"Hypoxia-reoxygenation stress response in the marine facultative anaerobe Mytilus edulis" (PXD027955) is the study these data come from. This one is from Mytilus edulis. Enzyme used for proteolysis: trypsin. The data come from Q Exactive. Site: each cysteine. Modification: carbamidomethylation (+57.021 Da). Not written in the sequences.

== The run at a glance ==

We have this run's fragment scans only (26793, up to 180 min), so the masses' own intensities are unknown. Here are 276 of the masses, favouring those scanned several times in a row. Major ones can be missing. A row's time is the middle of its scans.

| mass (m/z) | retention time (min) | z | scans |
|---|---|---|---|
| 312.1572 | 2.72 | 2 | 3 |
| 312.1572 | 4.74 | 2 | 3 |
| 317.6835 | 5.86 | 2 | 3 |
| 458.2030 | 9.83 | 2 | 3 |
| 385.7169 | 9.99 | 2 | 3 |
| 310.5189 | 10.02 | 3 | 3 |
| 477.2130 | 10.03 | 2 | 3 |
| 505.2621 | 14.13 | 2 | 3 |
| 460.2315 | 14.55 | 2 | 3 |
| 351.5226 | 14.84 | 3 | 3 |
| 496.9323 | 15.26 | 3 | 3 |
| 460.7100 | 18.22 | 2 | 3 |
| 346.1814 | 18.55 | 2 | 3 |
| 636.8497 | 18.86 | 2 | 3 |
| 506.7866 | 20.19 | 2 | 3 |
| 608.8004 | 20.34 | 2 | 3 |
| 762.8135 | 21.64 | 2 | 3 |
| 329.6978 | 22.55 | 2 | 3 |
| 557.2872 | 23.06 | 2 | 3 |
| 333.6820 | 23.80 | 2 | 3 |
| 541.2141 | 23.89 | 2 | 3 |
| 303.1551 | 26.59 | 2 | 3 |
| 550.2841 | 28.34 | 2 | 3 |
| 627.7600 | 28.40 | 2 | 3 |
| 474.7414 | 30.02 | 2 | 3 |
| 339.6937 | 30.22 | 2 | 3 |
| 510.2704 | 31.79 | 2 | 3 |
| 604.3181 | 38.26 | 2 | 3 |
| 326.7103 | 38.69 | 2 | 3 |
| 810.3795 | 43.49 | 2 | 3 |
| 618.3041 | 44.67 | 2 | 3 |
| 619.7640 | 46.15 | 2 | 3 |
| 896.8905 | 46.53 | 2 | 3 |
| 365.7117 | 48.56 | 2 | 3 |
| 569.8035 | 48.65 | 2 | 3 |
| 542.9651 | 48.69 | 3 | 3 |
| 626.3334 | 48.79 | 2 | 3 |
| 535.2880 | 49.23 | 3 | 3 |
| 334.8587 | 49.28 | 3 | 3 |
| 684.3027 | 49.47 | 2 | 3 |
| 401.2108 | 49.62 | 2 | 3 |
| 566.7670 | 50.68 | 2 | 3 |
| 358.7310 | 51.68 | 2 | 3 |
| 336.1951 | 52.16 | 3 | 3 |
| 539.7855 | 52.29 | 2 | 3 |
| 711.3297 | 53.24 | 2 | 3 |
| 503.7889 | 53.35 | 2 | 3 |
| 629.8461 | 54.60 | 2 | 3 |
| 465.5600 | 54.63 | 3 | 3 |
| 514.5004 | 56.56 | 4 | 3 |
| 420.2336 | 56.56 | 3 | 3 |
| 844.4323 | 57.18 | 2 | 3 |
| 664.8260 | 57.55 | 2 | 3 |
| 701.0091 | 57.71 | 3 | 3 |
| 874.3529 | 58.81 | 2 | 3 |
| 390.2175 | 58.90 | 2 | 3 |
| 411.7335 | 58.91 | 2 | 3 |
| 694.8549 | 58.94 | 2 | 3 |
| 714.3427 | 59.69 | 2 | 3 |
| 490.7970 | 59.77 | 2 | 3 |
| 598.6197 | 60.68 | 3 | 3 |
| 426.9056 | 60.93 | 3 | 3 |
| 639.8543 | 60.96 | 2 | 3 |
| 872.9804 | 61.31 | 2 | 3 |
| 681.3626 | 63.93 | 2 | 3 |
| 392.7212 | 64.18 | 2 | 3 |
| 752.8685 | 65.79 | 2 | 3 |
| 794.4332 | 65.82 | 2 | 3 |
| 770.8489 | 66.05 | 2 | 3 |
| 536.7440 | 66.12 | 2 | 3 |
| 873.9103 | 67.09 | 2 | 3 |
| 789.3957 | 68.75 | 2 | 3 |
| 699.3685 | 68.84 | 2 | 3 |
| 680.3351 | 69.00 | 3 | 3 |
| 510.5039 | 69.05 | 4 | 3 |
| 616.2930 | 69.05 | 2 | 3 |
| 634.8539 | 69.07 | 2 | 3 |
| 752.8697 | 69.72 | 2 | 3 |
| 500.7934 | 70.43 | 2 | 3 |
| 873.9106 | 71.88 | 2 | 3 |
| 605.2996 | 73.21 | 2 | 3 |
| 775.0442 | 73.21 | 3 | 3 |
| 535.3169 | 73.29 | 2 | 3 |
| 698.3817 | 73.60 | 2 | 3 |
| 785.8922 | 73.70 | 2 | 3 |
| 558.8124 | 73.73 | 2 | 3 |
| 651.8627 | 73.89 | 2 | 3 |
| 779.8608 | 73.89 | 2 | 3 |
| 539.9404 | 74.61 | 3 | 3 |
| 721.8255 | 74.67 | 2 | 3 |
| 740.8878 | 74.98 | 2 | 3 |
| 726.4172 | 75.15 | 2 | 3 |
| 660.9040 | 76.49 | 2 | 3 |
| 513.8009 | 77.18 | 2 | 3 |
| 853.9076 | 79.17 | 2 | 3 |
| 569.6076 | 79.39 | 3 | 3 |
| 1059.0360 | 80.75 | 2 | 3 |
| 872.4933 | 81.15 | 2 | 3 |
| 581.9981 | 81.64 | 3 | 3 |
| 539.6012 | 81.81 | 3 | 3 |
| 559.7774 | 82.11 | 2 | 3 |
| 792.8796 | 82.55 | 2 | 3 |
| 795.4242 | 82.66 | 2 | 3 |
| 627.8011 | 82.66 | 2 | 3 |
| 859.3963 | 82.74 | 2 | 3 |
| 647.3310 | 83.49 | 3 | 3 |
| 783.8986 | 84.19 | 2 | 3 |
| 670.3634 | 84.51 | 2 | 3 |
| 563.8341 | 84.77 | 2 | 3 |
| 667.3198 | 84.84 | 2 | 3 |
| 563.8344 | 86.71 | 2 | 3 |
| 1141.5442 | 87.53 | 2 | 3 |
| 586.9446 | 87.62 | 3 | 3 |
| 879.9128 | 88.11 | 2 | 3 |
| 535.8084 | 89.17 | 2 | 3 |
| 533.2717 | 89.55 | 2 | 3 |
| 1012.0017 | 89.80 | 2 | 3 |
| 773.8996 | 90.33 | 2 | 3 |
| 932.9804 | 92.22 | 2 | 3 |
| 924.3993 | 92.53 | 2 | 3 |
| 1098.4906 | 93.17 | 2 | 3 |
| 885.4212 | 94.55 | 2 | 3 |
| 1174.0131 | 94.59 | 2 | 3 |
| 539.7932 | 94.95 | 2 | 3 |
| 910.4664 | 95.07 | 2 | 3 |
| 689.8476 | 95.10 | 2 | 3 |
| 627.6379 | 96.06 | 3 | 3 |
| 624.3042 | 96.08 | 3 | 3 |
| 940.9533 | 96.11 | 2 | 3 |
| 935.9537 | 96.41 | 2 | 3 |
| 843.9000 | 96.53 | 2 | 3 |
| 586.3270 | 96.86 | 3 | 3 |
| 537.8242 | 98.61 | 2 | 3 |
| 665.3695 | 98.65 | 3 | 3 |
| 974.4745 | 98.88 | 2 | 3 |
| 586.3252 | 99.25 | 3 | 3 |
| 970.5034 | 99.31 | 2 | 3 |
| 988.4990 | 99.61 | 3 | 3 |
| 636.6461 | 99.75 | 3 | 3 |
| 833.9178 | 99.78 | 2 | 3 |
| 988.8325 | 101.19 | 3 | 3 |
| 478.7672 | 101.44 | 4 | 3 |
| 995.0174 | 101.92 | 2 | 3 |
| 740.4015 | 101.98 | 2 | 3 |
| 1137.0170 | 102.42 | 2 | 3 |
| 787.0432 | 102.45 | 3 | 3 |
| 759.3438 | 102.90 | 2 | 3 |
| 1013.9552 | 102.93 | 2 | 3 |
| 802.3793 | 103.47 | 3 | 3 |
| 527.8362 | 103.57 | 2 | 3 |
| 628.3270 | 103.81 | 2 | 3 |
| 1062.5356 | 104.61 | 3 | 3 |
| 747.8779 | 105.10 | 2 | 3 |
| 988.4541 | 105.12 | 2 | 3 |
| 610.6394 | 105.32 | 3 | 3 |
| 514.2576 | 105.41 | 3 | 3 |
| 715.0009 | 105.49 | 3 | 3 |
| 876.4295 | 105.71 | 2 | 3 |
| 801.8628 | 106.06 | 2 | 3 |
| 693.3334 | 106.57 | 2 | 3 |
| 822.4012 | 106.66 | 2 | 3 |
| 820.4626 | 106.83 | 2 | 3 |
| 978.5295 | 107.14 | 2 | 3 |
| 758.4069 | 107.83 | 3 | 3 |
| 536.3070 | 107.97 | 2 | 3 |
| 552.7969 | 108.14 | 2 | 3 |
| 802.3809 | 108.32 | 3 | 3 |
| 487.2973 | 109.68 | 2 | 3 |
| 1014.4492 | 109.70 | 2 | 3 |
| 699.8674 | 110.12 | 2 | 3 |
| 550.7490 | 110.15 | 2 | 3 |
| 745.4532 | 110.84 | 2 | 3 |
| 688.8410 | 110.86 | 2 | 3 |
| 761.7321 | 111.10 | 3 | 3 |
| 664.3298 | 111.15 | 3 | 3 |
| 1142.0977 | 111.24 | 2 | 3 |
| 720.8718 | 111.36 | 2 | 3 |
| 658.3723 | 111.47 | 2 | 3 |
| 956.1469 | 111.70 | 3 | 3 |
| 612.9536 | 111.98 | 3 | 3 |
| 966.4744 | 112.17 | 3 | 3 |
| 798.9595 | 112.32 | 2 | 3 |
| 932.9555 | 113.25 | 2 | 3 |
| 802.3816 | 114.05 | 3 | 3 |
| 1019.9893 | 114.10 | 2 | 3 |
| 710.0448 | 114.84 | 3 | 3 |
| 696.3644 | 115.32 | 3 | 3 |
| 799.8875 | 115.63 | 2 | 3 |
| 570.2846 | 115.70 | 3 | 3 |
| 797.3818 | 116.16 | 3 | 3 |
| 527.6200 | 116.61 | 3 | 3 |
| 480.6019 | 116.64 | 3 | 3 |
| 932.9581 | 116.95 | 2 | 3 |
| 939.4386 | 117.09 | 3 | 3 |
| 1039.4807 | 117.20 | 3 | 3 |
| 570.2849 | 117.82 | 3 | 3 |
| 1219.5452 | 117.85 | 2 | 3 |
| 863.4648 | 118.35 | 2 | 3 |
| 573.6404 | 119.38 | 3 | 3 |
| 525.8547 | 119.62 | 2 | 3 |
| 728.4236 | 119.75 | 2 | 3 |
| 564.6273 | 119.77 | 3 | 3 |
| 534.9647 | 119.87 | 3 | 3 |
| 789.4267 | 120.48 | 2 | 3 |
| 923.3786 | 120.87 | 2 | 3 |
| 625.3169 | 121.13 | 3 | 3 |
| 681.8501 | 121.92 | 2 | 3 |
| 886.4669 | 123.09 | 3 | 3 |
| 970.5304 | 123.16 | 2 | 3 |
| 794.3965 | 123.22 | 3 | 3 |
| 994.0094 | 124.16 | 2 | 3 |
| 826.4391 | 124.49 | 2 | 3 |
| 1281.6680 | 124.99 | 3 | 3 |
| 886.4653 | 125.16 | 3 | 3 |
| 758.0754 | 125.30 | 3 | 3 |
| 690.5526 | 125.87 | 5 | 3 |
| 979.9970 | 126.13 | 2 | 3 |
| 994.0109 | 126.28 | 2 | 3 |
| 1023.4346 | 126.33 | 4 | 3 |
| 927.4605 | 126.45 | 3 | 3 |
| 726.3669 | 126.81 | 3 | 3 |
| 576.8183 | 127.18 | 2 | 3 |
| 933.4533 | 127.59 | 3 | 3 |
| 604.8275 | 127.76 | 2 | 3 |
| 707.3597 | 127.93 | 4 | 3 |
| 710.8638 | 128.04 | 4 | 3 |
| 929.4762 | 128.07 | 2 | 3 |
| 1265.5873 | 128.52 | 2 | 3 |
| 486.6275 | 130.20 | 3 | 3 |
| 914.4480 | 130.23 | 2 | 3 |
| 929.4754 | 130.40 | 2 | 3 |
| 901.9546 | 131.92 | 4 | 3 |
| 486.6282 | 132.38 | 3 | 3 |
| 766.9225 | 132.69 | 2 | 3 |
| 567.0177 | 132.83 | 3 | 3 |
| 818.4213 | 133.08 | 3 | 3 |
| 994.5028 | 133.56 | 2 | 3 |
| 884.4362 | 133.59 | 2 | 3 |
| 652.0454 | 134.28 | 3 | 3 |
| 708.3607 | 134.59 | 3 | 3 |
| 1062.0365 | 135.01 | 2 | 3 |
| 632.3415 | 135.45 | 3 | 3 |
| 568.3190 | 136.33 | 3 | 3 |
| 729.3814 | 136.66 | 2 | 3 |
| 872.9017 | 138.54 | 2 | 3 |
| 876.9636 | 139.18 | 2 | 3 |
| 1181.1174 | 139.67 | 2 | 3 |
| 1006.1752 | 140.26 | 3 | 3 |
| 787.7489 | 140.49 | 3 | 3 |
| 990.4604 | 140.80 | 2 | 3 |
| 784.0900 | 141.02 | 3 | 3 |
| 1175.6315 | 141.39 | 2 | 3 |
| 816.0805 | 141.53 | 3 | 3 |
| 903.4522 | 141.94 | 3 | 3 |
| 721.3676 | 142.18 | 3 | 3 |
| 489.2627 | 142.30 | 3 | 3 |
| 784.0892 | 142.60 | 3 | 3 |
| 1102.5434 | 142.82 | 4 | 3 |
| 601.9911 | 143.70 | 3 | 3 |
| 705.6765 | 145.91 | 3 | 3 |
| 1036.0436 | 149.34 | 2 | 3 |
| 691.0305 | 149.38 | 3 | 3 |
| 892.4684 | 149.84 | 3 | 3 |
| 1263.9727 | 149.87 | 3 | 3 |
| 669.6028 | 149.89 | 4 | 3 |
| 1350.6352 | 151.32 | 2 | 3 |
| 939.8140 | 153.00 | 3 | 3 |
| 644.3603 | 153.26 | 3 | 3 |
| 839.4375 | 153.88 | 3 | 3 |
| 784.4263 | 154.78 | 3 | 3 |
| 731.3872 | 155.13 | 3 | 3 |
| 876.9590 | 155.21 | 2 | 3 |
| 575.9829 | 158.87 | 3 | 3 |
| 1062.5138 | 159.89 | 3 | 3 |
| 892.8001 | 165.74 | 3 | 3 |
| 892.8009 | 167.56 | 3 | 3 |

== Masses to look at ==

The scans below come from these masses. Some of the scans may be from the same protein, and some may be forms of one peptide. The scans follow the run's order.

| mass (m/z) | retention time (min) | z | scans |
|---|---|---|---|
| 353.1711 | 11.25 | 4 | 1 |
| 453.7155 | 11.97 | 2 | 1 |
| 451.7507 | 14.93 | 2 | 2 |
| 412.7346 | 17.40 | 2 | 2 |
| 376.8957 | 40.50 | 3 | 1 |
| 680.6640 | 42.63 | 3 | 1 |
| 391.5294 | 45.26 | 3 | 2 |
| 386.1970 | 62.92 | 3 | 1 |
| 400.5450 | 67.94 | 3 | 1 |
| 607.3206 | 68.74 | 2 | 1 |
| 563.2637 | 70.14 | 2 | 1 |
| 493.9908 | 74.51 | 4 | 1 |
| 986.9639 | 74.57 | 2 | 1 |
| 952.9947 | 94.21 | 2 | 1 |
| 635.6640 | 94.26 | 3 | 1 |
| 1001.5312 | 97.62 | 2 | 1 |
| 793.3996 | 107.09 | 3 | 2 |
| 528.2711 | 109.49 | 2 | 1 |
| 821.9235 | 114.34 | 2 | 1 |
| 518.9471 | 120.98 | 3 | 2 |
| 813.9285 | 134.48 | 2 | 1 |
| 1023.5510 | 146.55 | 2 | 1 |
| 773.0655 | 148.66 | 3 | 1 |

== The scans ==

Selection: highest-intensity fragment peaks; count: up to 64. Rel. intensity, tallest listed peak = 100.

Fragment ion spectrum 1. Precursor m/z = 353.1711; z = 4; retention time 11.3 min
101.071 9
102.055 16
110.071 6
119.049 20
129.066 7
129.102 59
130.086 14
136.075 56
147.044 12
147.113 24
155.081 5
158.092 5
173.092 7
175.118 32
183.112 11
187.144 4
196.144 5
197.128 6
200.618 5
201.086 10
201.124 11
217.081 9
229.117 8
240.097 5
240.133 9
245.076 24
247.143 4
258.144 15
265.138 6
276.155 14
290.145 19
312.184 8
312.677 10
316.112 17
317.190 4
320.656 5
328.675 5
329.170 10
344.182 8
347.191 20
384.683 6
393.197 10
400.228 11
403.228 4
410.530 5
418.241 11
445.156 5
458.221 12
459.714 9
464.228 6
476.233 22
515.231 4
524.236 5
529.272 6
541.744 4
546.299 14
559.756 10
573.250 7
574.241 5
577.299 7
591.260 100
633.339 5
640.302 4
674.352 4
Top candidate: YKAEDEQQKDR (99%)
Protein: HSPA1s (MEDL_58909, A0A8S3UNB4)
Peak labels: 175.118 -> y1 +R | 290.145 -> y2 +D | 418.241 -> y3 +K | 546.299 -> y4 +Q | 674.352 -> y5 +Q | 459.714 -> y7 2+ +DE | 524.236 -> y8 2+ +E | 559.756 -> y9 2+ +A | 158.092 -> y1-NH3 | 400.228 -> y3-H2O | 200.618 -> y3-H2O 2+ | 529.272 -> y4-NH3 | 265.138 -> y4-NH3 2+ | 328.675 -> y5-H2O 2+ | 329.170 -> y5-NH3 2+ | 393.197 -> y6-H2O 2+ | 515.231 -> y8-H2O 2+ | 316.112 -> int. AED | 445.156 -> int. AEDE | 101.071 -> immonium Q | 102.055 -> immonium E | 136.075 -> immonium Y

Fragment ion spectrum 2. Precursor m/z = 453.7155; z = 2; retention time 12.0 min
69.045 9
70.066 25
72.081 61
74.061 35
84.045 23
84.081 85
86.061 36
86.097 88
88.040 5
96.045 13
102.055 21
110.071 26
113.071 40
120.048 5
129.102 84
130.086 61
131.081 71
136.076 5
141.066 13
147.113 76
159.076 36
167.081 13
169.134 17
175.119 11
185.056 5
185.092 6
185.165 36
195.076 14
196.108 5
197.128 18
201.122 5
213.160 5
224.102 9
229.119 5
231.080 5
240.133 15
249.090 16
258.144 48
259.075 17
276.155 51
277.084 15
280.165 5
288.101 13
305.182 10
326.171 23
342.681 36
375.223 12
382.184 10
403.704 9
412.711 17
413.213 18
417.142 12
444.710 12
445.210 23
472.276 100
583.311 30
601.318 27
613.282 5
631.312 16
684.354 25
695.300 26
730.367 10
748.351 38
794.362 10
Top candidate: GTM(+15.99)EPVEK (99%)
Protein: HSPA1s (MEDL_58909, A0A8S3UNB4)
Peak labels: 147.113 -> y1 +K | 276.155 -> y2 +E | 375.223 -> y3 +V | 472.276 -> y4 +P | 601.318 -> y5 +E | 748.351 -> y6 +M(+15.99) | 159.076 -> b2 +GT | 129.102 -> y1-H2O | 130.086 -> y1-NH3 | 258.144 -> y2-H2O | 583.311 -> y5-H2O | 684.354 -> y6-CH4SO | 141.066 -> b2-H2O | 288.101 -> b3-H2O | 417.142 -> b4-H2O | 131.081 -> a2 | 444.710 -> p-H2O 2+ | 169.134 -> int. PV-CO | 197.128 -> int. PV | 201.122 -> int. VE-CO | 229.119 -> int. VE | 231.080 -> int. TM(+15.99)-H2O | 249.090 -> int. TM(+15.99) | 259.075 -> int. M(+15.99)E-H2O | 277.084 -> int. M(+15.99)E | 326.171 -> int. EPV | 70.066 -> immonium P | 72.081 -> immonium V | 74.061 -> immonium T | 84.045 -> immonium E-H2O | 84.081 -> immonium K-NH3 | 102.055 -> immonium E

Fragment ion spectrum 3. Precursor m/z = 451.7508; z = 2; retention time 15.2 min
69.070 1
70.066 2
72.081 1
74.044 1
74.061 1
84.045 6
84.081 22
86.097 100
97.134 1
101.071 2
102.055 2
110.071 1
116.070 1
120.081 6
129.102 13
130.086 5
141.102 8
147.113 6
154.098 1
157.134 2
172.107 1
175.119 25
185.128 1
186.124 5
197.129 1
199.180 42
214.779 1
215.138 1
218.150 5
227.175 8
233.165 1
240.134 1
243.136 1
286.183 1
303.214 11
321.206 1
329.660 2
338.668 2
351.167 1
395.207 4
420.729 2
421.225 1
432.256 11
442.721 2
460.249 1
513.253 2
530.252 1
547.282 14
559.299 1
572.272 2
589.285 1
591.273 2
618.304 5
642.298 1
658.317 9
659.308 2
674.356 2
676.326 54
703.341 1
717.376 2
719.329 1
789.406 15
Top candidate: LIEDEKR (99%)
Protein: ABC-type glutathione-S-conjugate transporter (MEDL_58074, A0A8S3UR05)
Peak labels: 175.119 -> y1 +R | 303.214 -> y2 +K | 432.256 -> y3 +E | 547.282 -> y4 +D | 676.326 -> y5 +E | 338.668 -> y5 2+ | 789.406 -> y6 +I | 395.207 -> y6 2+ | 227.175 -> b2 +LI | 530.252 -> y4-NH3 | 658.317 -> y5-H2O | 329.660 -> y5-H2O 2+ | 199.180 -> a2 | 215.138 -> int. IE-CO | 243.136 -> int. IE | 84.045 -> immonium E-H2O | 84.081 -> immonium K-NH3 | 86.097 -> immonium L/I | 102.055 -> immonium E

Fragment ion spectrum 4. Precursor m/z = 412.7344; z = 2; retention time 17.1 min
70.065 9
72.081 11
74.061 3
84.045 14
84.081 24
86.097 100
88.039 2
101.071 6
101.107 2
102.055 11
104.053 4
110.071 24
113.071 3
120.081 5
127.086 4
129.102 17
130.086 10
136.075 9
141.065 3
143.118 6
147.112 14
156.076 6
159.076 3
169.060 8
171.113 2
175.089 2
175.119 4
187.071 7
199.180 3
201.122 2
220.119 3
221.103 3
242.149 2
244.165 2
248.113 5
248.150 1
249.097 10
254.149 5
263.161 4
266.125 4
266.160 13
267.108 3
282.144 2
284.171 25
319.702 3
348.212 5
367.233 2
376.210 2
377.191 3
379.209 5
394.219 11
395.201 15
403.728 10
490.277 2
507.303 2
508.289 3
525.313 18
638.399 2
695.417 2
Top candidate: EGLLQHK (80%)
Protein: ABC-type glutathione-S-conjugate transporter (MEDL_58074, A0A8S3UR05), if the peptide is right
Peak labels: 147.112 -> y1 +K | 284.171 -> y2 +H | 525.313 -> y4 +LQ | 263.161 -> y4 2+ | 638.399 -> y5 +L | 319.702 -> y5 2+ | 695.417 -> y6 +G | 348.212 -> y6 2+ | 187.071 -> b2 +EG | 129.102 -> y1-H2O | 130.086 -> y1-NH3 | 266.160 -> y2-H2O | 394.219 -> y3-H2O | 395.201 -> y3-NH3 | 507.303 -> y4-H2O | 508.289 -> y4-NH3 | 169.060 -> b2-H2O | 282.144 -> b3-H2O | 102.055 -> a1 | 159.076 -> a2 | 403.728 -> p-H2O 2+ | 143.118 -> int. GL-CO | 171.113 -> int. GL | 242.149 -> int. LQ | 266.125 -> int. QH | 379.209 -> int. LQH | 84.045 -> immonium E-H2O | 84.081 -> immonium K-NH3 | 86.097 -> immonium L/I | 101.071 -> immonium Q | 101.107 -> immonium K | 110.071 -> immonium H

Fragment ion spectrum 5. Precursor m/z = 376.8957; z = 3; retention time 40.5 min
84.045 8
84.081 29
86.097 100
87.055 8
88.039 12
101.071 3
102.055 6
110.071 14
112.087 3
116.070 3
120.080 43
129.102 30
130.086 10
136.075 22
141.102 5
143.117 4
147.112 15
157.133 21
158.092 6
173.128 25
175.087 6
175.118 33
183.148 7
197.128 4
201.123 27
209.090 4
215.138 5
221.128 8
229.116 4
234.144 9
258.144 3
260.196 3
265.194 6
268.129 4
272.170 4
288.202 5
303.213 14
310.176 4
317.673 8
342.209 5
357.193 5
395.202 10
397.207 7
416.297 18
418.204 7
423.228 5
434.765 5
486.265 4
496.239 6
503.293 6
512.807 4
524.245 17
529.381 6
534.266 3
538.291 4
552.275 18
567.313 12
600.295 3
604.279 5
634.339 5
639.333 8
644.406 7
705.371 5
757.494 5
Top candidate: NKELDILKR (98%)
Protein: ABC-type glutathione-S-conjugate transporter (MEDL_58074, A0A8S3UR05)
Peak labels: 175.118 -> y1 +R | 303.213 -> y2 +K | 416.297 -> y3 +L | 529.381 -> y4 +I | 265.194 -> y4 2+ | 644.406 -> y5 +D | 757.494 -> y6 +L | 600.295 -> b5 | 357.193 -> b6 2+ +I | 158.092 -> y1-NH3 | 434.765 -> y7-H2O 2+ | 87.055 -> a1 | 84.045 -> immonium E-H2O | 84.081 -> immonium K-NH3 | 86.097 -> immonium L/I | 88.039 -> immonium D | 102.055 -> immonium E | 112.087 -> immonium R-NH3

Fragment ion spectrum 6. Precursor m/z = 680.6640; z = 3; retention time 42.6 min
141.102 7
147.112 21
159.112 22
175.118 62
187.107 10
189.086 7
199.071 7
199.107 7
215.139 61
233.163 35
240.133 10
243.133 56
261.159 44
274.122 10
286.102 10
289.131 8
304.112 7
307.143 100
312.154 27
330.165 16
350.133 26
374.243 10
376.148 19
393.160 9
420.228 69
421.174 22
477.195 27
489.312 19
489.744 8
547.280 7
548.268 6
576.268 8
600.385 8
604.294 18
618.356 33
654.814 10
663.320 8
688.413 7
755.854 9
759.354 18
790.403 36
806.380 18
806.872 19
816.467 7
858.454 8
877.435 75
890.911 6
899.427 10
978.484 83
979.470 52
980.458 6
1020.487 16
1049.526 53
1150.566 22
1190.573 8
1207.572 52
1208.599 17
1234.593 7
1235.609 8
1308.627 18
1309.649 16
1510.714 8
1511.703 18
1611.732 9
Top candidate: LESVTSDTGTATSGDESKVR (99%)
Protein: ABC-type glutathione-S-conjugate transporter (MEDL_58074, A0A8S3UR05)
Peak labels: 175.118 -> y1 +R | 489.312 -> y4 +SKV | 618.356 -> y5 +E | 790.403 -> y7 +GD | 877.435 -> y8 +S | 978.484 -> y9 +T | 489.744 -> y9 2+ | 1049.526 -> y10 +A | 1150.566 -> y11 +T | 1207.572 -> y12 +G | 604.294 -> y12 2+ | 1308.627 -> y13 +T | 654.814 -> y13 2+ | 1510.714 -> y15 +SD | 755.854 -> y15 2+ | 1611.732 -> y16 +T | 806.380 -> y16 2+ | 899.427 -> y18 2+ +SV | 243.133 -> b2 +LE | 330.165 -> b3 +S | 1190.573 -> y12-NH3 | 890.911 -> y18-NH3 2+ | 312.154 -> b3-H2O | 215.139 -> a2 | 1020.487 -> p 2+ | 159.112 -> int. SV-CO | 187.107 -> int. SV | 189.086 -> int. TS | 286.102 -> int. TSD-H2O | 304.112 -> int. TSD

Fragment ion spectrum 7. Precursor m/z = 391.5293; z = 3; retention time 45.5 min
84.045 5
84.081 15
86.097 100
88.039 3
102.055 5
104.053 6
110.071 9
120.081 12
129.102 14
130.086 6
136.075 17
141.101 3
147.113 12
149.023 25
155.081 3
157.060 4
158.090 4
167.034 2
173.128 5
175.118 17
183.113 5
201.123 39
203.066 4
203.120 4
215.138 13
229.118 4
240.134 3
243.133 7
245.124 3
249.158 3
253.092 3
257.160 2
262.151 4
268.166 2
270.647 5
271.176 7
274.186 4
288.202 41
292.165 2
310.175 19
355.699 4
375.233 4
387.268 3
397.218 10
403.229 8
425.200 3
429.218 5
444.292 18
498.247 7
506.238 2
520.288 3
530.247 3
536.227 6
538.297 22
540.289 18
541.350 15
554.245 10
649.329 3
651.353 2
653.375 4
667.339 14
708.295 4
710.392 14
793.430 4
Top candidate: ISDM(+15.99)GLHDLR (99%)
Protein: ABC-type glutathione-S-conjugate transporter (MEDL_58074, A0A8S3UR05)
Peak labels: 175.118 -> y1 +R | 288.202 -> y2 +L | 403.229 -> y3 +D | 540.289 -> y4 +H | 270.647 -> y4 2+ | 653.375 -> y5 +L | 710.392 -> y6 +G | 355.699 -> y6 2+ | 429.218 -> y7 2+ +M(+15.99) | 530.247 -> y9 2+ +SD | 201.123 -> b2 +IS | 158.090 -> y1-NH3 | 271.176 -> y2-NH3 | 793.430 -> y7-CH4SO | 397.218 -> y7-CH4SO 2+ | 498.247 -> y9-CH4SO 2+ | 183.113 -> b2-H2O | 173.128 -> a2 | 203.066 -> int. SD | 229.118 -> int. DL | 253.092 -> int. HD | 86.097 -> immonium L/I | 88.039 -> immonium D | 104.053 -> immonium M | 110.071 -> immonium H

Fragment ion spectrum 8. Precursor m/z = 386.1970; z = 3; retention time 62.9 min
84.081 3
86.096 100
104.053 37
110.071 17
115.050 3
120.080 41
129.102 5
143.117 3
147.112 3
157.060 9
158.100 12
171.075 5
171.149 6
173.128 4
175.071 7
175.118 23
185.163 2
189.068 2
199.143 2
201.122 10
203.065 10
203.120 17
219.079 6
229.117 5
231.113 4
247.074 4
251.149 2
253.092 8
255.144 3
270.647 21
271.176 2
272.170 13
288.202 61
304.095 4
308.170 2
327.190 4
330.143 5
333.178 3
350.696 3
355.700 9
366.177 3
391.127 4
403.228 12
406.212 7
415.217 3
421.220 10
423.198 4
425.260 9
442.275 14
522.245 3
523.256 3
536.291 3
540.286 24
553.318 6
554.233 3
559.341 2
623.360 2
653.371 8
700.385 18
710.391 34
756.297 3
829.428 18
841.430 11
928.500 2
Compared with scan 7, this peptide measures about 16.00 Da lighter. The peaks in common include that scan's y1, y2, y3, y4, y4 2+, y5, y6 and y6 2+. Shifted by that mass, divided by the ion's charge: scan 7's y7 2+ to 421.220, y9 2+ to 522.245.
Top candidate: ISDMGLHDLR (99%)
Protein: ABC-type glutathione-S-conjugate transporter (MEDL_58074, A0A8S3UR05)
Peak labels: 175.118 -> y1 +R | 288.202 -> y2 +L | 403.228 -> y3 +D | 540.286 -> y4 +H | 270.647 -> y4 2+ | 653.371 -> y5 +L | 327.190 -> y5 2+ | 710.391 -> y6 +G | 355.700 -> y6 2+ | 841.430 -> y7 +M | 421.220 -> y7 2+ | 522.245 -> y9 2+ +SD | 201.122 -> b2 +IS | 271.176 -> y2-NH3 | 523.256 -> y4-NH3 | 173.128 -> a2 | 175.071 -> int. SD-CO | 189.068 -> int. MG | 203.065 -> int. SD | 219.079 -> int. DM-CO | 229.117 -> int. DL | 247.074 -> int. DM | 251.149 -> int. LH | 253.092 -> int. HD | 304.095 -> int. DMG | 308.170 -> int. GLH | 366.177 -> int. LHD | 391.127 -> int. SDMG | 423.198 -> int. GLHD | 86.096 -> immonium L/I | 104.053 -> immonium M | 110.071 -> immonium H
Likely also present: MVVEFQHLR, charge 3, m/z 386.87; its peaks: 231.113 -> b2 | 425.260 -> y3 | 553.318 -> y4 | 700.385 -> y5 | 829.428 -> y6 | 928.500 -> y7

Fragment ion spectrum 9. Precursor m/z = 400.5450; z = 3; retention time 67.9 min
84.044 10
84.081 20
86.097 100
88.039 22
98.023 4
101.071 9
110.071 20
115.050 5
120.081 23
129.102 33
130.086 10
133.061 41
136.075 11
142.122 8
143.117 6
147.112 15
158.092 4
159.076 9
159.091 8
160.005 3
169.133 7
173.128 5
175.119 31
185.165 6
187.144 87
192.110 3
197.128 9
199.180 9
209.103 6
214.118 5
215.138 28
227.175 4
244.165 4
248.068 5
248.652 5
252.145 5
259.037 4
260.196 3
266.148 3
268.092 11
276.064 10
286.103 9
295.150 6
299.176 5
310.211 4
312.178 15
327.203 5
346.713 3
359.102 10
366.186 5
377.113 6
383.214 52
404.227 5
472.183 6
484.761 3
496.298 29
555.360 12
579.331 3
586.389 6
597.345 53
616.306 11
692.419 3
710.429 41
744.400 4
Top candidate: DCTILTIAHR (99%)
Protein: ABC-type glutathione-S-conjugate transporter (MEDL_58074, A0A8S3UR05)
Peak labels: 175.119 -> y1 +R | 312.178 -> y2 +H | 383.214 -> y3 +A | 192.110 -> y3 2+ | 496.298 -> y4 +I | 248.652 -> y4 2+ | 597.345 -> y5 +T | 299.176 -> y5 2+ | 710.429 -> y6 +L | 276.064 -> b2 +DC | 377.113 -> b3 +T | 158.092 -> y1-NH3 | 295.150 -> y2-NH3 | 366.186 -> y3-NH3 | 579.331 -> y5-H2O | 692.419 -> y6-H2O | 346.713 -> y6-H2O 2+ | 359.102 -> b3-H2O | 472.183 -> b4-H2O | 88.039 -> a1 | 248.068 -> a2 | 187.144 -> int. TI-CO | 197.128 -> int. TI-H2O | 199.180 -> int. IL-CO | 209.103 -> int. AH | 215.138 -> int. TI | 227.175 -> int. IL | 86.097 -> immonium L/I | 110.071 -> immonium H

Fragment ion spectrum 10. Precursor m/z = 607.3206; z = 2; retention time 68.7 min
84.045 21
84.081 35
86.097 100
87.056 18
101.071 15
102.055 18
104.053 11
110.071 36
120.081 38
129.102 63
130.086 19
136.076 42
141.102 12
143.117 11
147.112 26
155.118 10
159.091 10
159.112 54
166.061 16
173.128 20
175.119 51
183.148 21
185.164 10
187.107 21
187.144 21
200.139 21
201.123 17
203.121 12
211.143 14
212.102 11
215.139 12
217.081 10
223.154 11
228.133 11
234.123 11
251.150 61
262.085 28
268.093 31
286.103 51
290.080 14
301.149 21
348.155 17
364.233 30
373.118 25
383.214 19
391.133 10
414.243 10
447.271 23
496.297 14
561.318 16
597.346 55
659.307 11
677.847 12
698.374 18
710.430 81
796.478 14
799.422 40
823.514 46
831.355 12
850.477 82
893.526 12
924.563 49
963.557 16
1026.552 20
Top candidate: no peptide assigned

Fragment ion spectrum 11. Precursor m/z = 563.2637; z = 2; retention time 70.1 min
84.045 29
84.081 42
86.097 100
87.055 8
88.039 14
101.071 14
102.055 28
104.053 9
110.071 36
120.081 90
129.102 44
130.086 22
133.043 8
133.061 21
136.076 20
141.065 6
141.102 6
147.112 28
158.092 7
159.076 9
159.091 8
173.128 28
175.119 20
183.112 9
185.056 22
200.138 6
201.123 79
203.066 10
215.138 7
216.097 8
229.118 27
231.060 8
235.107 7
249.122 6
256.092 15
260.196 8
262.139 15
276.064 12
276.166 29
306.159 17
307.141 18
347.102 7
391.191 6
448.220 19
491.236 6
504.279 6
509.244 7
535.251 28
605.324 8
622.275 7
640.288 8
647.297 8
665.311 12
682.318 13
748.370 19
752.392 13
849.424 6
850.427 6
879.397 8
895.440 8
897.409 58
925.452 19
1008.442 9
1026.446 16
Top candidate: VEGGTFSWDK (99%)
Protein: ABC-type glutathione-S-conjugate transporter (MEDL_58074, A0A8S3UR05)
Peak labels: 147.112 -> y1 +K | 262.139 -> y2 +D | 448.220 -> y3 +W | 535.251 -> y4 +S | 682.318 -> y5 +F | 897.409 -> y8 +GGT | 1026.446 -> y9 +E | 229.118 -> b2 +VE | 129.102 -> y1-H2O | 130.086 -> y1-NH3 | 879.397 -> y8-H2O | 1008.442 -> y9-H2O | 201.123 -> a2 | 216.097 -> int. GGT | 84.045 -> immonium E-H2O | 84.081 -> immonium K-NH3 | 88.039 -> immonium D | 102.055 -> immonium E | 120.081 -> immonium F | 159.091 -> immonium W

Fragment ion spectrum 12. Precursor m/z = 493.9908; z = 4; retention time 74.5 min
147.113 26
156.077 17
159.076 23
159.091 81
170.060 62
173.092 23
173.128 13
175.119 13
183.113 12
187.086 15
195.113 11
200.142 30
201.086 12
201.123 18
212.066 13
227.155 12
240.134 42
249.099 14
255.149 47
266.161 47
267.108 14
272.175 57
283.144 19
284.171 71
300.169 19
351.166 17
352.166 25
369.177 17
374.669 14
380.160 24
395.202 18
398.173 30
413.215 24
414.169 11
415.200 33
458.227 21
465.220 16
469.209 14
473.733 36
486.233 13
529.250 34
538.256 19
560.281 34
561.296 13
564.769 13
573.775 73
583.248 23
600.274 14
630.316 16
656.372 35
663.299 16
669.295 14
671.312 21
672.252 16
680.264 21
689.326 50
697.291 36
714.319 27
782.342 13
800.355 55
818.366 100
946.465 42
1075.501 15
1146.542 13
Top candidate: WLDANNLAEKEEFEHK (99%)
Protein: HSPA1s (MEDL_58909, A0A8S3UNB4)
Peak labels: 147.113 -> y1 +K | 284.171 -> y2 +H | 413.215 -> y3 +E | 560.281 -> y4 +F | 689.326 -> y5 +E | 818.366 -> y6 +E | 946.465 -> y7 +K | 473.733 -> y7 2+ | 1075.501 -> y8 +E | 538.256 -> y8 2+ | 1146.542 -> y9 +A | 573.775 -> y9 2+ | 630.316 -> y10 2+ +L | 300.169 -> b2 +WL | 415.200 -> b3 +D | 486.233 -> b4 +A | 600.274 -> b5 +N | 714.319 -> b6 +N | 266.161 -> y2-H2O | 395.202 -> y3-H2O | 671.312 -> y5-H2O | 800.355 -> y6-H2O | 465.220 -> y7-NH3 2+ | 529.250 -> y8-H2O 2+ | 564.769 -> y9-H2O 2+ | 583.248 -> b5-NH3 | 697.291 -> b6-NH3 | 272.175 -> a2 | 173.092 -> int. AE-CO | 201.086 -> int. AE | 249.099 -> int. EH-H2O | 267.108 -> int. EH | 458.227 -> int. AEKE | 159.091 -> immonium W

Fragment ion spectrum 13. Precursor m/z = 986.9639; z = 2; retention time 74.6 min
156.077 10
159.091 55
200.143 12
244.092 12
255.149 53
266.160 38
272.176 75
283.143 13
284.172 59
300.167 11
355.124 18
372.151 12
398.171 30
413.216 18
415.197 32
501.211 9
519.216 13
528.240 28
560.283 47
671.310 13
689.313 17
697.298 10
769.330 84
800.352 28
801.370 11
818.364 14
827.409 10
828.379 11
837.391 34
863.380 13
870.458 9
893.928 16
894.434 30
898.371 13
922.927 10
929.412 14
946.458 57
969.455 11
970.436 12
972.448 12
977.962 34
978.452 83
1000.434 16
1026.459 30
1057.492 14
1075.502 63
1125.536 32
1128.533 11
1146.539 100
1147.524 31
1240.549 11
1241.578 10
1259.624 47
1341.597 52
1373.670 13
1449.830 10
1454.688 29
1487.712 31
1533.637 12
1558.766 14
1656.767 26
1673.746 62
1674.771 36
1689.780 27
The same neutral mass as scan 12, in a different charge state and at about the same time. Shared peaks include that scan's y2, y3, y4, y5, y6, y7, y8 and y9.
Top candidate: WLDANNLAEKEEFEHK (90%)
Protein: HSPA1s (MEDL_58909, A0A8S3UNB4)
Peak labels: 284.172 -> y2 +HK | 413.216 -> y3 +E | 560.283 -> y4 +F | 689.313 -> y5 +E | 818.364 -> y6 +E | 946.458 -> y7 +K | 1075.502 -> y8 +E | 1146.539 -> y9 +A | 1259.624 -> y10 +L | 1373.670 -> y11 +N | 1487.712 -> y12 +N | 1558.766 -> y13 +A | 1673.746 -> y14 +D | 837.391 -> y14 2+ | 893.928 -> y15 2+ +L | 300.167 -> b2 +WL | 415.197 -> b3 +D | 827.409 -> b7 | 1689.780 -> b14 | 266.160 -> y2-H2O | 671.310 -> y5-H2O | 800.352 -> y6-H2O | 1057.492 -> y8-H2O | 1128.533 -> y9-H2O | 1656.767 -> y14-NH3 | 828.379 -> y14-H2O 2+ | 697.298 -> b6-NH3 | 272.176 -> a2 | 977.962 -> p-H2O 2+ | 978.452 -> p-NH3 2+ | 159.091 -> immonium W | 894.434 -> y15 2+ 13C

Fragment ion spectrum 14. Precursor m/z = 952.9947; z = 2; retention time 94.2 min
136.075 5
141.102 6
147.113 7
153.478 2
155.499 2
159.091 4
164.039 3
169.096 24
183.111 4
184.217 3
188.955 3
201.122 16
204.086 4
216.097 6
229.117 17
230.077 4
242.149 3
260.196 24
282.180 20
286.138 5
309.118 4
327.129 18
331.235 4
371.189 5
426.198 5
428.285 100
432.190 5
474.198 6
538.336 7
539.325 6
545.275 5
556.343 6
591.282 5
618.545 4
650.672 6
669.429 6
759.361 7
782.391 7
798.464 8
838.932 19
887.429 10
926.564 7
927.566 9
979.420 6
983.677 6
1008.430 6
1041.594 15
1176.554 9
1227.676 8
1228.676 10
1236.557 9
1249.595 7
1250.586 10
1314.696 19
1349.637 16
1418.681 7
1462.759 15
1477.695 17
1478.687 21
Relative to scan 11, this peptide measures about 779.46 Da heavier. Recurring here: scan 11's b2 and y1. Moved by the same mass: scan 11's y2 to 1041.594 (y9 here), y3 to 1227.676 (y10 here), y4 to 1314.696 (y11 here).
Top candidate: VEGGTFSWDKELQPALK (99%)
Protein: ABC-type glutathione-S-conjugate transporter (MEDL_58074, A0A8S3UR05)
Peak labels: 147.113 -> y1 +K | 260.196 -> y2 +L | 331.235 -> y3 +A | 428.285 -> y4 +P | 556.343 -> y5 +Q | 669.429 -> y6 +L | 798.464 -> y7 +E | 926.564 -> y8 +K | 1041.594 -> y9 +D | 1227.676 -> y10 +W | 1314.696 -> y11 +S | 838.932 -> y15 2+ | 229.117 -> b2 +VE | 286.138 -> b3 +G | 591.282 -> b6 +GTF | 979.420 -> b9 +SWD | 1236.557 -> b11 +KE | 1349.637 -> b12 +L | 1477.695 -> b13 +Q | 539.325 -> y5-NH3 | 426.198 -> b5-H2O | 201.122 -> a2 | 141.102 -> int. PA-CO | 169.096 -> int. PA | 216.097 -> int. GGT | 242.149 -> int. LQ | 282.180 -> int. PAL | 371.189 -> int. ELQ | 159.091 -> immonium W | 1228.676 -> y10 13C | 1478.687 -> b13 13C

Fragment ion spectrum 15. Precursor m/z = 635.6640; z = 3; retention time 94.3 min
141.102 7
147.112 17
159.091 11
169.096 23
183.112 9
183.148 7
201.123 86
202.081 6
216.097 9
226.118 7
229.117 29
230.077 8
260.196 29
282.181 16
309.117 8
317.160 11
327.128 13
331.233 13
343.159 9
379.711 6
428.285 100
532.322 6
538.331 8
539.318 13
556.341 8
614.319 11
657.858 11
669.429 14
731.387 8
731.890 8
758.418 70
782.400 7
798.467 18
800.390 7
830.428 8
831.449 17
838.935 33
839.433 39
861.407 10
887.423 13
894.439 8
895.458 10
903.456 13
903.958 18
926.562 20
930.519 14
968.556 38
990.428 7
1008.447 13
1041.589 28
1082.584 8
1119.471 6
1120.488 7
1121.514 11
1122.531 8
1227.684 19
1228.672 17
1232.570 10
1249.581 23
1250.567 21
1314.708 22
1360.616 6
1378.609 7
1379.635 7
Same neutral mass as scan 14, at another charge and at about the same time. Recurring here: scan 14's y5, y6, y7, y8, y9, y10, y11 and y15 2+.
Top candidate: VEGGTFSWDKELQPALK (99%)
Protein: ABC-type glutathione-S-conjugate transporter (MEDL_58074, A0A8S3UR05)
Peak labels: 147.112 -> y1 +K | 260.196 -> y2 +L | 331.233 -> y3 +A | 428.285 -> y4 +P | 556.341 -> y5 +Q | 669.429 -> y6 +L | 798.467 -> y7 +E | 926.562 -> y8 +K | 1041.589 -> y9 +D | 1227.684 -> y10 +W | 1314.708 -> y11 +S | 657.858 -> y11 2+ | 731.387 -> y12 2+ +F | 838.935 -> y15 2+ +GGT | 903.456 -> y16 2+ +E | 229.117 -> b2 +VE | 343.159 -> b4 +GG | 539.318 -> y5-NH3 | 830.428 -> y15-NH3 2+ | 894.439 -> y16-H2O 2+ | 201.123 -> a2 | 141.102 -> int. PA-CO | 169.096 -> int. PA | 216.097 -> int. GGT | 226.118 -> int. QP | 282.181 -> int. PAL | 159.091 -> immonium W | 731.890 -> y12 2+ 13C | 839.433 -> y15 2+ 13C | 903.958 -> y16 2+ 13C

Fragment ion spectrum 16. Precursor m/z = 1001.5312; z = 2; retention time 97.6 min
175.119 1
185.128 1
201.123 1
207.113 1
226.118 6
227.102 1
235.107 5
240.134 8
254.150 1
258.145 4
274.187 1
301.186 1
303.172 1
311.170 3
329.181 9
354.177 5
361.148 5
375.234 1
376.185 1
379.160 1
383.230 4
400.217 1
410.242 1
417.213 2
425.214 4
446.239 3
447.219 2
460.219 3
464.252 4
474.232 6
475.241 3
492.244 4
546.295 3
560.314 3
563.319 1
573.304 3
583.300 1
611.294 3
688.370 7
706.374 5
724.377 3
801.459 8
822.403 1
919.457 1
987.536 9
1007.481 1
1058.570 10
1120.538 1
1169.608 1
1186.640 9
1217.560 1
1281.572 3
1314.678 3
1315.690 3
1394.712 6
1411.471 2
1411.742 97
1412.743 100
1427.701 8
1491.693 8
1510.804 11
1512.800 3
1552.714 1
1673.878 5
Top candidate: GSIAYVPQQAWIQNATVR (99%)
Protein: ABC-type glutathione-S-conjugate transporter (MEDL_58074, A0A8S3UR05)
Peak labels: 175.119 -> y1 +R | 274.187 -> y2 +V | 375.234 -> y3 +T | 560.314 -> y5 +NA | 801.459 -> y7 +IQ | 987.536 -> y8 +W | 1058.570 -> y9 +A | 1186.640 -> y10 +Q | 1411.742 -> y12 +PQ | 706.374 -> y12 2+ | 1510.804 -> y13 +V | 1673.878 -> y14 +Y | 258.145 -> b3 +GSI | 329.181 -> b4 +A | 492.244 -> b5 +Y | 688.370 -> b7 +VP | 1314.678 -> b12 | 1169.608 -> y10-NH3 | 1394.712 -> y12-NH3 | 240.134 -> b3-H2O | 311.170 -> b4-H2O | 474.232 -> b5-H2O | 573.304 -> b6-H2O | 301.186 -> a4 | 464.252 -> a5 | 185.128 -> int. IA | 201.123 -> int. SI | 207.113 -> int. AY-CO | 226.118 -> int. PQ | 235.107 -> int. AY | 354.177 -> int. PQQ | 425.214 -> int. PQQA | 611.294 -> int. PQQAW | 724.377 -> int. PQQAWI | 1315.690 -> b12 13C | 1412.743 -> y12 13C

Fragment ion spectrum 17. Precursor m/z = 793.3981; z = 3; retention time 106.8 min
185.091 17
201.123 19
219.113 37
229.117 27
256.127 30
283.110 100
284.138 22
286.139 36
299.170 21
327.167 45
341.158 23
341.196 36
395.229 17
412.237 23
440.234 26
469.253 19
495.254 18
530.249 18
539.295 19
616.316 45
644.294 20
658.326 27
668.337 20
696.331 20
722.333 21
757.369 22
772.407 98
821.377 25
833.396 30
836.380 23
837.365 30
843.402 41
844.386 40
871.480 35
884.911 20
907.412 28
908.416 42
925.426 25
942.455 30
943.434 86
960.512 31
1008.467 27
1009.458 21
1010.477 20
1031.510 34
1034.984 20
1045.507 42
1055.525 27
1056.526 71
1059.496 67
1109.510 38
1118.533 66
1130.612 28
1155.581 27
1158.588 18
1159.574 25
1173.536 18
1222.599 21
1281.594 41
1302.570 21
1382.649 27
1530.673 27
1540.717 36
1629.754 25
Top candidate: TGPAIGIDLGTTYSCVGVFQHGK (99%)
Protein: HSPA1s (MEDL_58909, A0A8S3UNB4)
Peak labels: 341.196 -> y3 +HGK | 469.253 -> y4 +Q | 616.316 -> y5 +F | 772.407 -> y7 +GV | 871.480 -> y8 +V | 1031.510 -> y9 +C | 1118.533 -> y10 +S | 1281.594 -> y11 +Y | 1382.649 -> y12 +T | 1540.717 -> y14 +GT | 884.911 -> y16 2+ +DL | 256.127 -> b3 +TGP | 327.167 -> b4 +A | 299.170 -> a4 | 286.139 -> int. GID

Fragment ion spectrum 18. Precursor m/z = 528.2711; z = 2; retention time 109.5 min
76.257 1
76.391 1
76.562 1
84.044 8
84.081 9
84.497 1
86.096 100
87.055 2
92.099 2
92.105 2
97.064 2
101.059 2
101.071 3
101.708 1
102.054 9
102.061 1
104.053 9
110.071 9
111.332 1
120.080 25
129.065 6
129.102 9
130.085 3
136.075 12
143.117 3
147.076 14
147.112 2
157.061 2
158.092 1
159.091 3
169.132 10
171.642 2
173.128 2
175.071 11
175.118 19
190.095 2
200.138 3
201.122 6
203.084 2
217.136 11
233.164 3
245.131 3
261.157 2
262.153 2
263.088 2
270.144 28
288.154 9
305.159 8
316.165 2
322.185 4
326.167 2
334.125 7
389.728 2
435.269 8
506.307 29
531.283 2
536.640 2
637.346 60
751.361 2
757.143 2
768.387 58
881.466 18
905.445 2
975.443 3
Top candidate: SSLMMALFR (99%)
Protein: ABC-type glutathione-S-conjugate transporter (MEDL_58074, A0A8S3UR05)
Peak labels: 175.118 -> y1 +R | 322.185 -> y2 +F | 435.269 -> y3 +L | 506.307 -> y4 +A | 637.346 -> y5 +M | 768.387 -> y6 +M | 881.466 -> y7 +L | 175.071 -> b2 +SS | 288.154 -> b3 +L | 158.092 -> y1-NH3 | 305.159 -> y2-NH3 | 751.361 -> y6-NH3 | 157.061 -> b2-H2O | 270.144 -> b3-H2O | 147.076 -> a2 | 173.128 -> int. SL-CO | 201.122 -> int. SL | 203.084 -> int. MA | 217.136 -> int. LM-CO | 233.164 -> int. LF-CO | 245.131 -> int. LM | 261.157 -> int. LF | 263.088 -> int. MM | 316.165 -> int. MAL | 334.125 -> int. MMA | 86.096 -> immonium L/I | 104.053 -> immonium M | 120.080 -> immonium F

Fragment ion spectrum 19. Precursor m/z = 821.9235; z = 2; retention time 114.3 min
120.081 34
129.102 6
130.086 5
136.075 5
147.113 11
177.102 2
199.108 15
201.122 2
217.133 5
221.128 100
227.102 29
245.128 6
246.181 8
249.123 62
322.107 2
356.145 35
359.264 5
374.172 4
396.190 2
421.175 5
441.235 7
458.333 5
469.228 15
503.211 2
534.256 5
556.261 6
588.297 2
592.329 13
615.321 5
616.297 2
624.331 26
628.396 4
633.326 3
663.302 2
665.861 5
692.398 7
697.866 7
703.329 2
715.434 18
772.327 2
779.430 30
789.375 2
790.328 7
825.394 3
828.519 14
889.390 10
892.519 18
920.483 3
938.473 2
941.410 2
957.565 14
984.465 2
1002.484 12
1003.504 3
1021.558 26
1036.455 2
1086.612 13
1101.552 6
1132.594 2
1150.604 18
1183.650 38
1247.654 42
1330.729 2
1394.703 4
Top candidate: TFFPEEISSM(+15.99)VLVK (99%)
Protein: HSPA1s (MEDL_58909, A0A8S3UNB4)
Peak labels: 147.113 -> y1 +K | 246.181 -> y2 +V | 359.264 -> y3 +L | 458.333 -> y4 +V | 692.398 -> y6 +SM(+15.99) | 779.430 -> y7 +S | 892.519 -> y8 +I | 1021.558 -> y9 +E | 1150.604 -> y10 +E | 1247.654 -> y11 +P | 624.331 -> y11 2+ | 697.866 -> y12 2+ +F | 249.123 -> b2 +TF | 396.190 -> b3 +F | 129.102 -> y1-H2O | 130.086 -> y1-NH3 | 715.434 -> y7-CH4SO | 828.519 -> y8-CH4SO | 957.565 -> y9-CH4SO | 1132.594 -> y10-H2O | 1183.650 -> y11-CH4SO | 592.329 -> y11-CH4SO 2+ | 615.321 -> y11-H2O 2+ | 1330.729 -> y12-CH4SO | 665.861 -> y12-CH4SO 2+ | 221.128 -> a2 | 199.108 -> int. PE-CO | 201.122 -> int. IS | 217.133 -> int. FP-CO | 227.102 -> int. PE | 245.128 -> int. FP | 322.107 -> int. SSM(+15.99) | 356.145 -> int. PEE | 374.172 -> int. FPE | 421.175 -> int. SSM(+15.99)V | 469.228 -> int. PEEI | 503.211 -> int. FPEE | 556.261 -> int. PEEIS | 120.081 -> immonium F

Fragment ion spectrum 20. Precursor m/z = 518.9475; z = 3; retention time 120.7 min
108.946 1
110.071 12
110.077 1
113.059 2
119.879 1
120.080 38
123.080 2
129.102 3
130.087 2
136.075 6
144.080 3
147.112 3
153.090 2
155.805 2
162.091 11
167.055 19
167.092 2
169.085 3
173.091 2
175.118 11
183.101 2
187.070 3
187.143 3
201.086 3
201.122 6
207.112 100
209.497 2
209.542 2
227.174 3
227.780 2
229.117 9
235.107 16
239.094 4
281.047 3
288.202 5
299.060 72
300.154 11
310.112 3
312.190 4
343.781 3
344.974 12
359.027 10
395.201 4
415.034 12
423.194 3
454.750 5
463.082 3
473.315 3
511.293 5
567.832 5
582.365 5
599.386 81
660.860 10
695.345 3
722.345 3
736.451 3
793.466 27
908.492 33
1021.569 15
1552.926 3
Top candidate: SFADLLDGHPTLLR (99%)
Protein: Lipase maturation factor 2 (MEDL_9360, A0A8S3QBW3)
Peak labels: 175.118 -> y1 +R | 288.202 -> y2 +L | 599.386 -> y5 +PTL | 736.451 -> y6 +H | 793.466 -> y7 +G | 908.492 -> y8 +D | 454.750 -> y8 2+ | 1021.569 -> y9 +L | 511.293 -> y9 2+ | 567.832 -> y10 2+ +L | 660.860 -> y12 2+ +AD | 235.107 -> b2 +SF | 582.365 -> y5-NH3 | 207.112 -> a2 | 187.070 -> int. AD | 201.122 -> int. DL-CO | 227.174 -> int. LL | 229.117 -> int. DL | 300.154 -> int. ADL | 310.112 -> int. DGH | 312.190 -> int. PTL | 423.194 -> int. LDGH | 110.071 -> immonium H | 120.080 -> immonium F

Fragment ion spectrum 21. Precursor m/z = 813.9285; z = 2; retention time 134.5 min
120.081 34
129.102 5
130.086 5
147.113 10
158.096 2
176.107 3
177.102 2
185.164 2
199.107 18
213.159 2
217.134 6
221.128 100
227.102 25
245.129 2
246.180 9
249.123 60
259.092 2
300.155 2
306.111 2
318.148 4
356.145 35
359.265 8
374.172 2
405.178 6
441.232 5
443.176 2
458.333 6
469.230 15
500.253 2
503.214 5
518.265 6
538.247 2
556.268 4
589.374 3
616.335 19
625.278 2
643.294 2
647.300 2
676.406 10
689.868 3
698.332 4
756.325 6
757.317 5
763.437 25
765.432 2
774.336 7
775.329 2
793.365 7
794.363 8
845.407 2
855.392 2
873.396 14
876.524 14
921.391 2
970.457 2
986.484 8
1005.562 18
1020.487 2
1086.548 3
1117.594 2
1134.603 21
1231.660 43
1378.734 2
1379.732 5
Against scan 19, this peptide measures about 15.99 Da lighter. Recurring here: scan 19's b2, y1, y2, y3 and y4. Shifted by that mass: that scan's y6 to 676.406, y7 to 763.437, y8 to 876.524, y9 to 1005.562, y10 to 1134.603.
Top candidate: TFFPEEISSMVLVK (99%)
Protein: HSPA1s (MEDL_58909, A0A8S3UNB4)
Peak labels: 147.113 -> y1 +K | 246.180 -> y2 +V | 359.265 -> y3 +L | 458.333 -> y4 +V | 589.374 -> y5 +M | 676.406 -> y6 +S | 763.437 -> y7 +S | 876.524 -> y8 +I | 1005.562 -> y9 +E | 1134.603 -> y10 +E | 1231.660 -> y11 +P | 616.335 -> y11 2+ | 1378.734 -> y12 +F | 689.868 -> y12 2+ | 249.123 -> b2 +TF | 129.102 -> y1-H2O | 130.086 -> y1-NH3 | 221.128 -> a2 | 185.164 -> int. VL-CO | 199.107 -> int. PE-CO | 213.159 -> int. VL | 217.134 -> int. FP-CO | 227.102 -> int. PE | 245.129 -> int. FP | 259.092 -> int. EE | 306.111 -> int. SSM | 318.148 -> int. SMV | 356.145 -> int. PEE | 374.172 -> int. FPE | 405.178 -> int. SSMV | 469.230 -> int. PEEI | 503.214 -> int. FPEE | 643.294 -> int. PEEISS | 120.081 -> immonium F

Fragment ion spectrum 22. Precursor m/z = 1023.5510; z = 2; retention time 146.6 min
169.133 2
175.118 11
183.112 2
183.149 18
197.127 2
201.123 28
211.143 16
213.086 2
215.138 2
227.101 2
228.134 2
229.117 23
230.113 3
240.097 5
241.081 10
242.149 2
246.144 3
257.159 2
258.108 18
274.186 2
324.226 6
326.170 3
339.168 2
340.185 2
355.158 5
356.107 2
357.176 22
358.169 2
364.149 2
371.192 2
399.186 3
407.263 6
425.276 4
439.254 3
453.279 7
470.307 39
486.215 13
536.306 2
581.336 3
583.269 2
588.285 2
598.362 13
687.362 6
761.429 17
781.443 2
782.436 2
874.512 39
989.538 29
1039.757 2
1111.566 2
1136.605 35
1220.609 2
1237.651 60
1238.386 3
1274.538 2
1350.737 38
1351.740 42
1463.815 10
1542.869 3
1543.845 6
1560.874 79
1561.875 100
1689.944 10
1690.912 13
Top candidate: DLQEPILTFDLYQPVVR (99%)
Protein: Rho GTPase-activating protein 1,Rho GTPase-activating protein 68F,Rho GTPase-activating protein 8 (MEDL_4475, A0A8S3PZ14)
Peak labels: 175.118 -> y1 +R | 274.186 -> y2 +V | 470.307 -> y4 +PV | 598.362 -> y5 +Q | 761.429 -> y6 +Y | 874.512 -> y7 +L | 989.538 -> y8 +D | 1136.605 -> y9 +F | 1237.651 -> y10 +T | 1350.737 -> y11 +L | 1463.815 -> y12 +I | 1560.874 -> y13 +P | 229.117 -> b2 +DL | 357.176 -> b3 +Q | 486.215 -> b4 +E | 583.269 -> b5 +P | 257.159 -> y2-NH3 | 453.279 -> y4-NH3 | 581.336 -> y5-NH3 | 1542.869 -> y13-H2O | 1543.845 -> y13-NH3 | 339.168 -> b3-H2O | 201.123 -> a2 | 169.133 -> int. PV-CO | 183.149 -> int. PI-CO | 197.127 -> int. PV | 211.143 -> int. PI | 215.138 -> int. LT | 227.101 -> int. EP | 230.113 -> int. QE-CO | 240.097 -> int. QE-H2O | 242.149 -> int. LQ | 258.108 -> int. QE | 324.226 -> int. PIL | 340.185 -> int. EPI | 355.158 -> int. QEP | 364.149 -> int. TFD | 371.192 -> int. LQE | 425.276 -> int. PILT | 1351.740 -> y11 13C | 1561.875 -> y13 13C

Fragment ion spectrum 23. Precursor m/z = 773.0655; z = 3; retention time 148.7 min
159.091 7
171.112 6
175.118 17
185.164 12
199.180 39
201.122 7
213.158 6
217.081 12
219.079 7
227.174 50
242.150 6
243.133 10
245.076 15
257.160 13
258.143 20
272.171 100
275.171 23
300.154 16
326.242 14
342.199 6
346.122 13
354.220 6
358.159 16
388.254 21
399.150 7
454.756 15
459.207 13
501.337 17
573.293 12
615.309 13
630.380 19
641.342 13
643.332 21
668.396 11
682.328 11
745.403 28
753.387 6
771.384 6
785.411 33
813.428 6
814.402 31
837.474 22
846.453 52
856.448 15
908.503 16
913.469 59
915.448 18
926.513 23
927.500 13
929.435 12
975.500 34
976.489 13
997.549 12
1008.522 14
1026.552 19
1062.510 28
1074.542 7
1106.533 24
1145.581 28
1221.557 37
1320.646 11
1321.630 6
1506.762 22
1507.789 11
Top candidate: ILVLDEATAAVDMETDELIQK (99%)
Protein: ABC-type glutathione-S-conjugate transporter (MEDL_58074, A0A8S3UR05)
Peak labels: 275.171 -> y2 +QK | 388.254 -> y3 +I | 501.337 -> y4 +L | 630.380 -> y5 +E | 745.403 -> y6 +D | 846.453 -> y7 +T | 975.500 -> y8 +E | 1106.533 -> y9 +M | 1221.557 -> y10 +D | 227.174 -> b2 +IL | 326.242 -> b3 +V | 926.513 -> b9 | 997.549 -> b10 +A | 257.160 -> y2-H2O | 258.143 -> y2-NH3 | 837.474 -> b8-H2O | 908.503 -> b9-H2O | 199.180 -> a2 | 242.150 -> int. AAV | 346.122 -> int. ETD | 358.159 -> int. LDE | 459.207 -> int. TDEL

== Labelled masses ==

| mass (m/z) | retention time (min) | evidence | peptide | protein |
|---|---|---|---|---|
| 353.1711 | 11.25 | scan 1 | YKAEDEQQKDR | HSPA1s (A0A8S3UNB4) |
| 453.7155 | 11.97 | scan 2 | GTM(+15.99)EPVEK | HSPA1s (A0A8S3UNB4) |
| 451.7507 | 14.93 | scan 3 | LIEDEKR | ABC-type glutathione-S-conjugate transporter (A0A8S3UR05) |
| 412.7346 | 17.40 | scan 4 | EGLLQHK (uncertain) | ABC-type glutathione-S-conjugate transporter (A0A8S3UR05), if the peptide is right |
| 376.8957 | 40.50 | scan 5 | NKELDILKR | ABC-type glutathione-S-conjugate transporter (A0A8S3UR05) |
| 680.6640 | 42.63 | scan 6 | LESVTSDTGTATSGDESKVR | ABC-type glutathione-S-conjugate transporter (A0A8S3UR05) |
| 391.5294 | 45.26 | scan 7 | ISDM(+15.99)GLHDLR | ABC-type glutathione-S-conjugate transporter (A0A8S3UR05) |
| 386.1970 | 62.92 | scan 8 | ISDMGLHDLR | ABC-type glutathione-S-conjugate transporter (A0A8S3UR05) |
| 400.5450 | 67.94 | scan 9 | DCTILTIAHR | ABC-type glutathione-S-conjugate transporter (A0A8S3UR05) |
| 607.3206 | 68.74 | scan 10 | unassigned | - |
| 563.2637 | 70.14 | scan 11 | VEGGTFSWDK | ABC-type glutathione-S-conjugate transporter (A0A8S3UR05) |
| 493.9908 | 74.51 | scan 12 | WLDANNLAEKEEFEHK | HSPA1s (A0A8S3UNB4) |
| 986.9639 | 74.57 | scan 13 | WLDANNLAEKEEFEHK | HSPA1s (A0A8S3UNB4) |
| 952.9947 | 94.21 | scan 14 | VEGGTFSWDKELQPALK | ABC-type glutathione-S-conjugate transporter (A0A8S3UR05) |
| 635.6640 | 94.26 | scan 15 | VEGGTFSWDKELQPALK | ABC-type glutathione-S-conjugate transporter (A0A8S3UR05) |
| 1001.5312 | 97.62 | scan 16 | GSIAYVPQQAWIQNATVR | ABC-type glutathione-S-conjugate transporter (A0A8S3UR05) |
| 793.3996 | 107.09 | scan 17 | TGPAIGIDLGTTYSCVGVFQHGK | HSPA1s (A0A8S3UNB4) |
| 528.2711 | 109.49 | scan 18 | SSLMMALFR | ABC-type glutathione-S-conjugate transporter (A0A8S3UR05) |
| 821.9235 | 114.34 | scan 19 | TFFPEEISSM(+15.99)VLVK | HSPA1s (A0A8S3UNB4) |
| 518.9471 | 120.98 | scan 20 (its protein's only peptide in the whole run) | SFADLLDGHPTLLR | Lipase maturation factor 2 (A0A8S3QBW3) (rests on one peptide) |
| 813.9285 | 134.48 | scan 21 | TFFPEEISSMVLVK | HSPA1s (A0A8S3UNB4) |
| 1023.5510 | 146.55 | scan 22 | DLQEPILTFDLYQPVVR | Rho GTPase-activating protein 1,Rho GTPase-activating protein 68F,Rho GTPase-activating protein 8 (A0A8S3PZ14) |
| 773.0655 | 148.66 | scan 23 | ILVLDEATAAVDMETDELIQK | ABC-type glutathione-S-conjugate transporter (A0A8S3UR05) |

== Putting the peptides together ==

- Scans 1, 2, 12, 13, 17, 19 and 21: 5 peptides of HSPA1s (MEDL_58909, A0A8S3UNB4). These scans cover residues 173-195, 283-296, 482-489, 695-705 and 750-765 of its 823 residues.
- Scans 3, 5, 6, 7, 8, 9, 11, 14, 15, 16, 18 and 23: 10 peptides of ABC-type glutathione-S-conjugate transporter (MEDL_58074, A0A8S3UR05). These scans cover residues 455-463, 606-622, 666-683, 860-879, 920-926, 1299-1307, 1323-1332, 1611-1631 and 1639-1648 of its 1942 residues. Scan 4 may belong here too.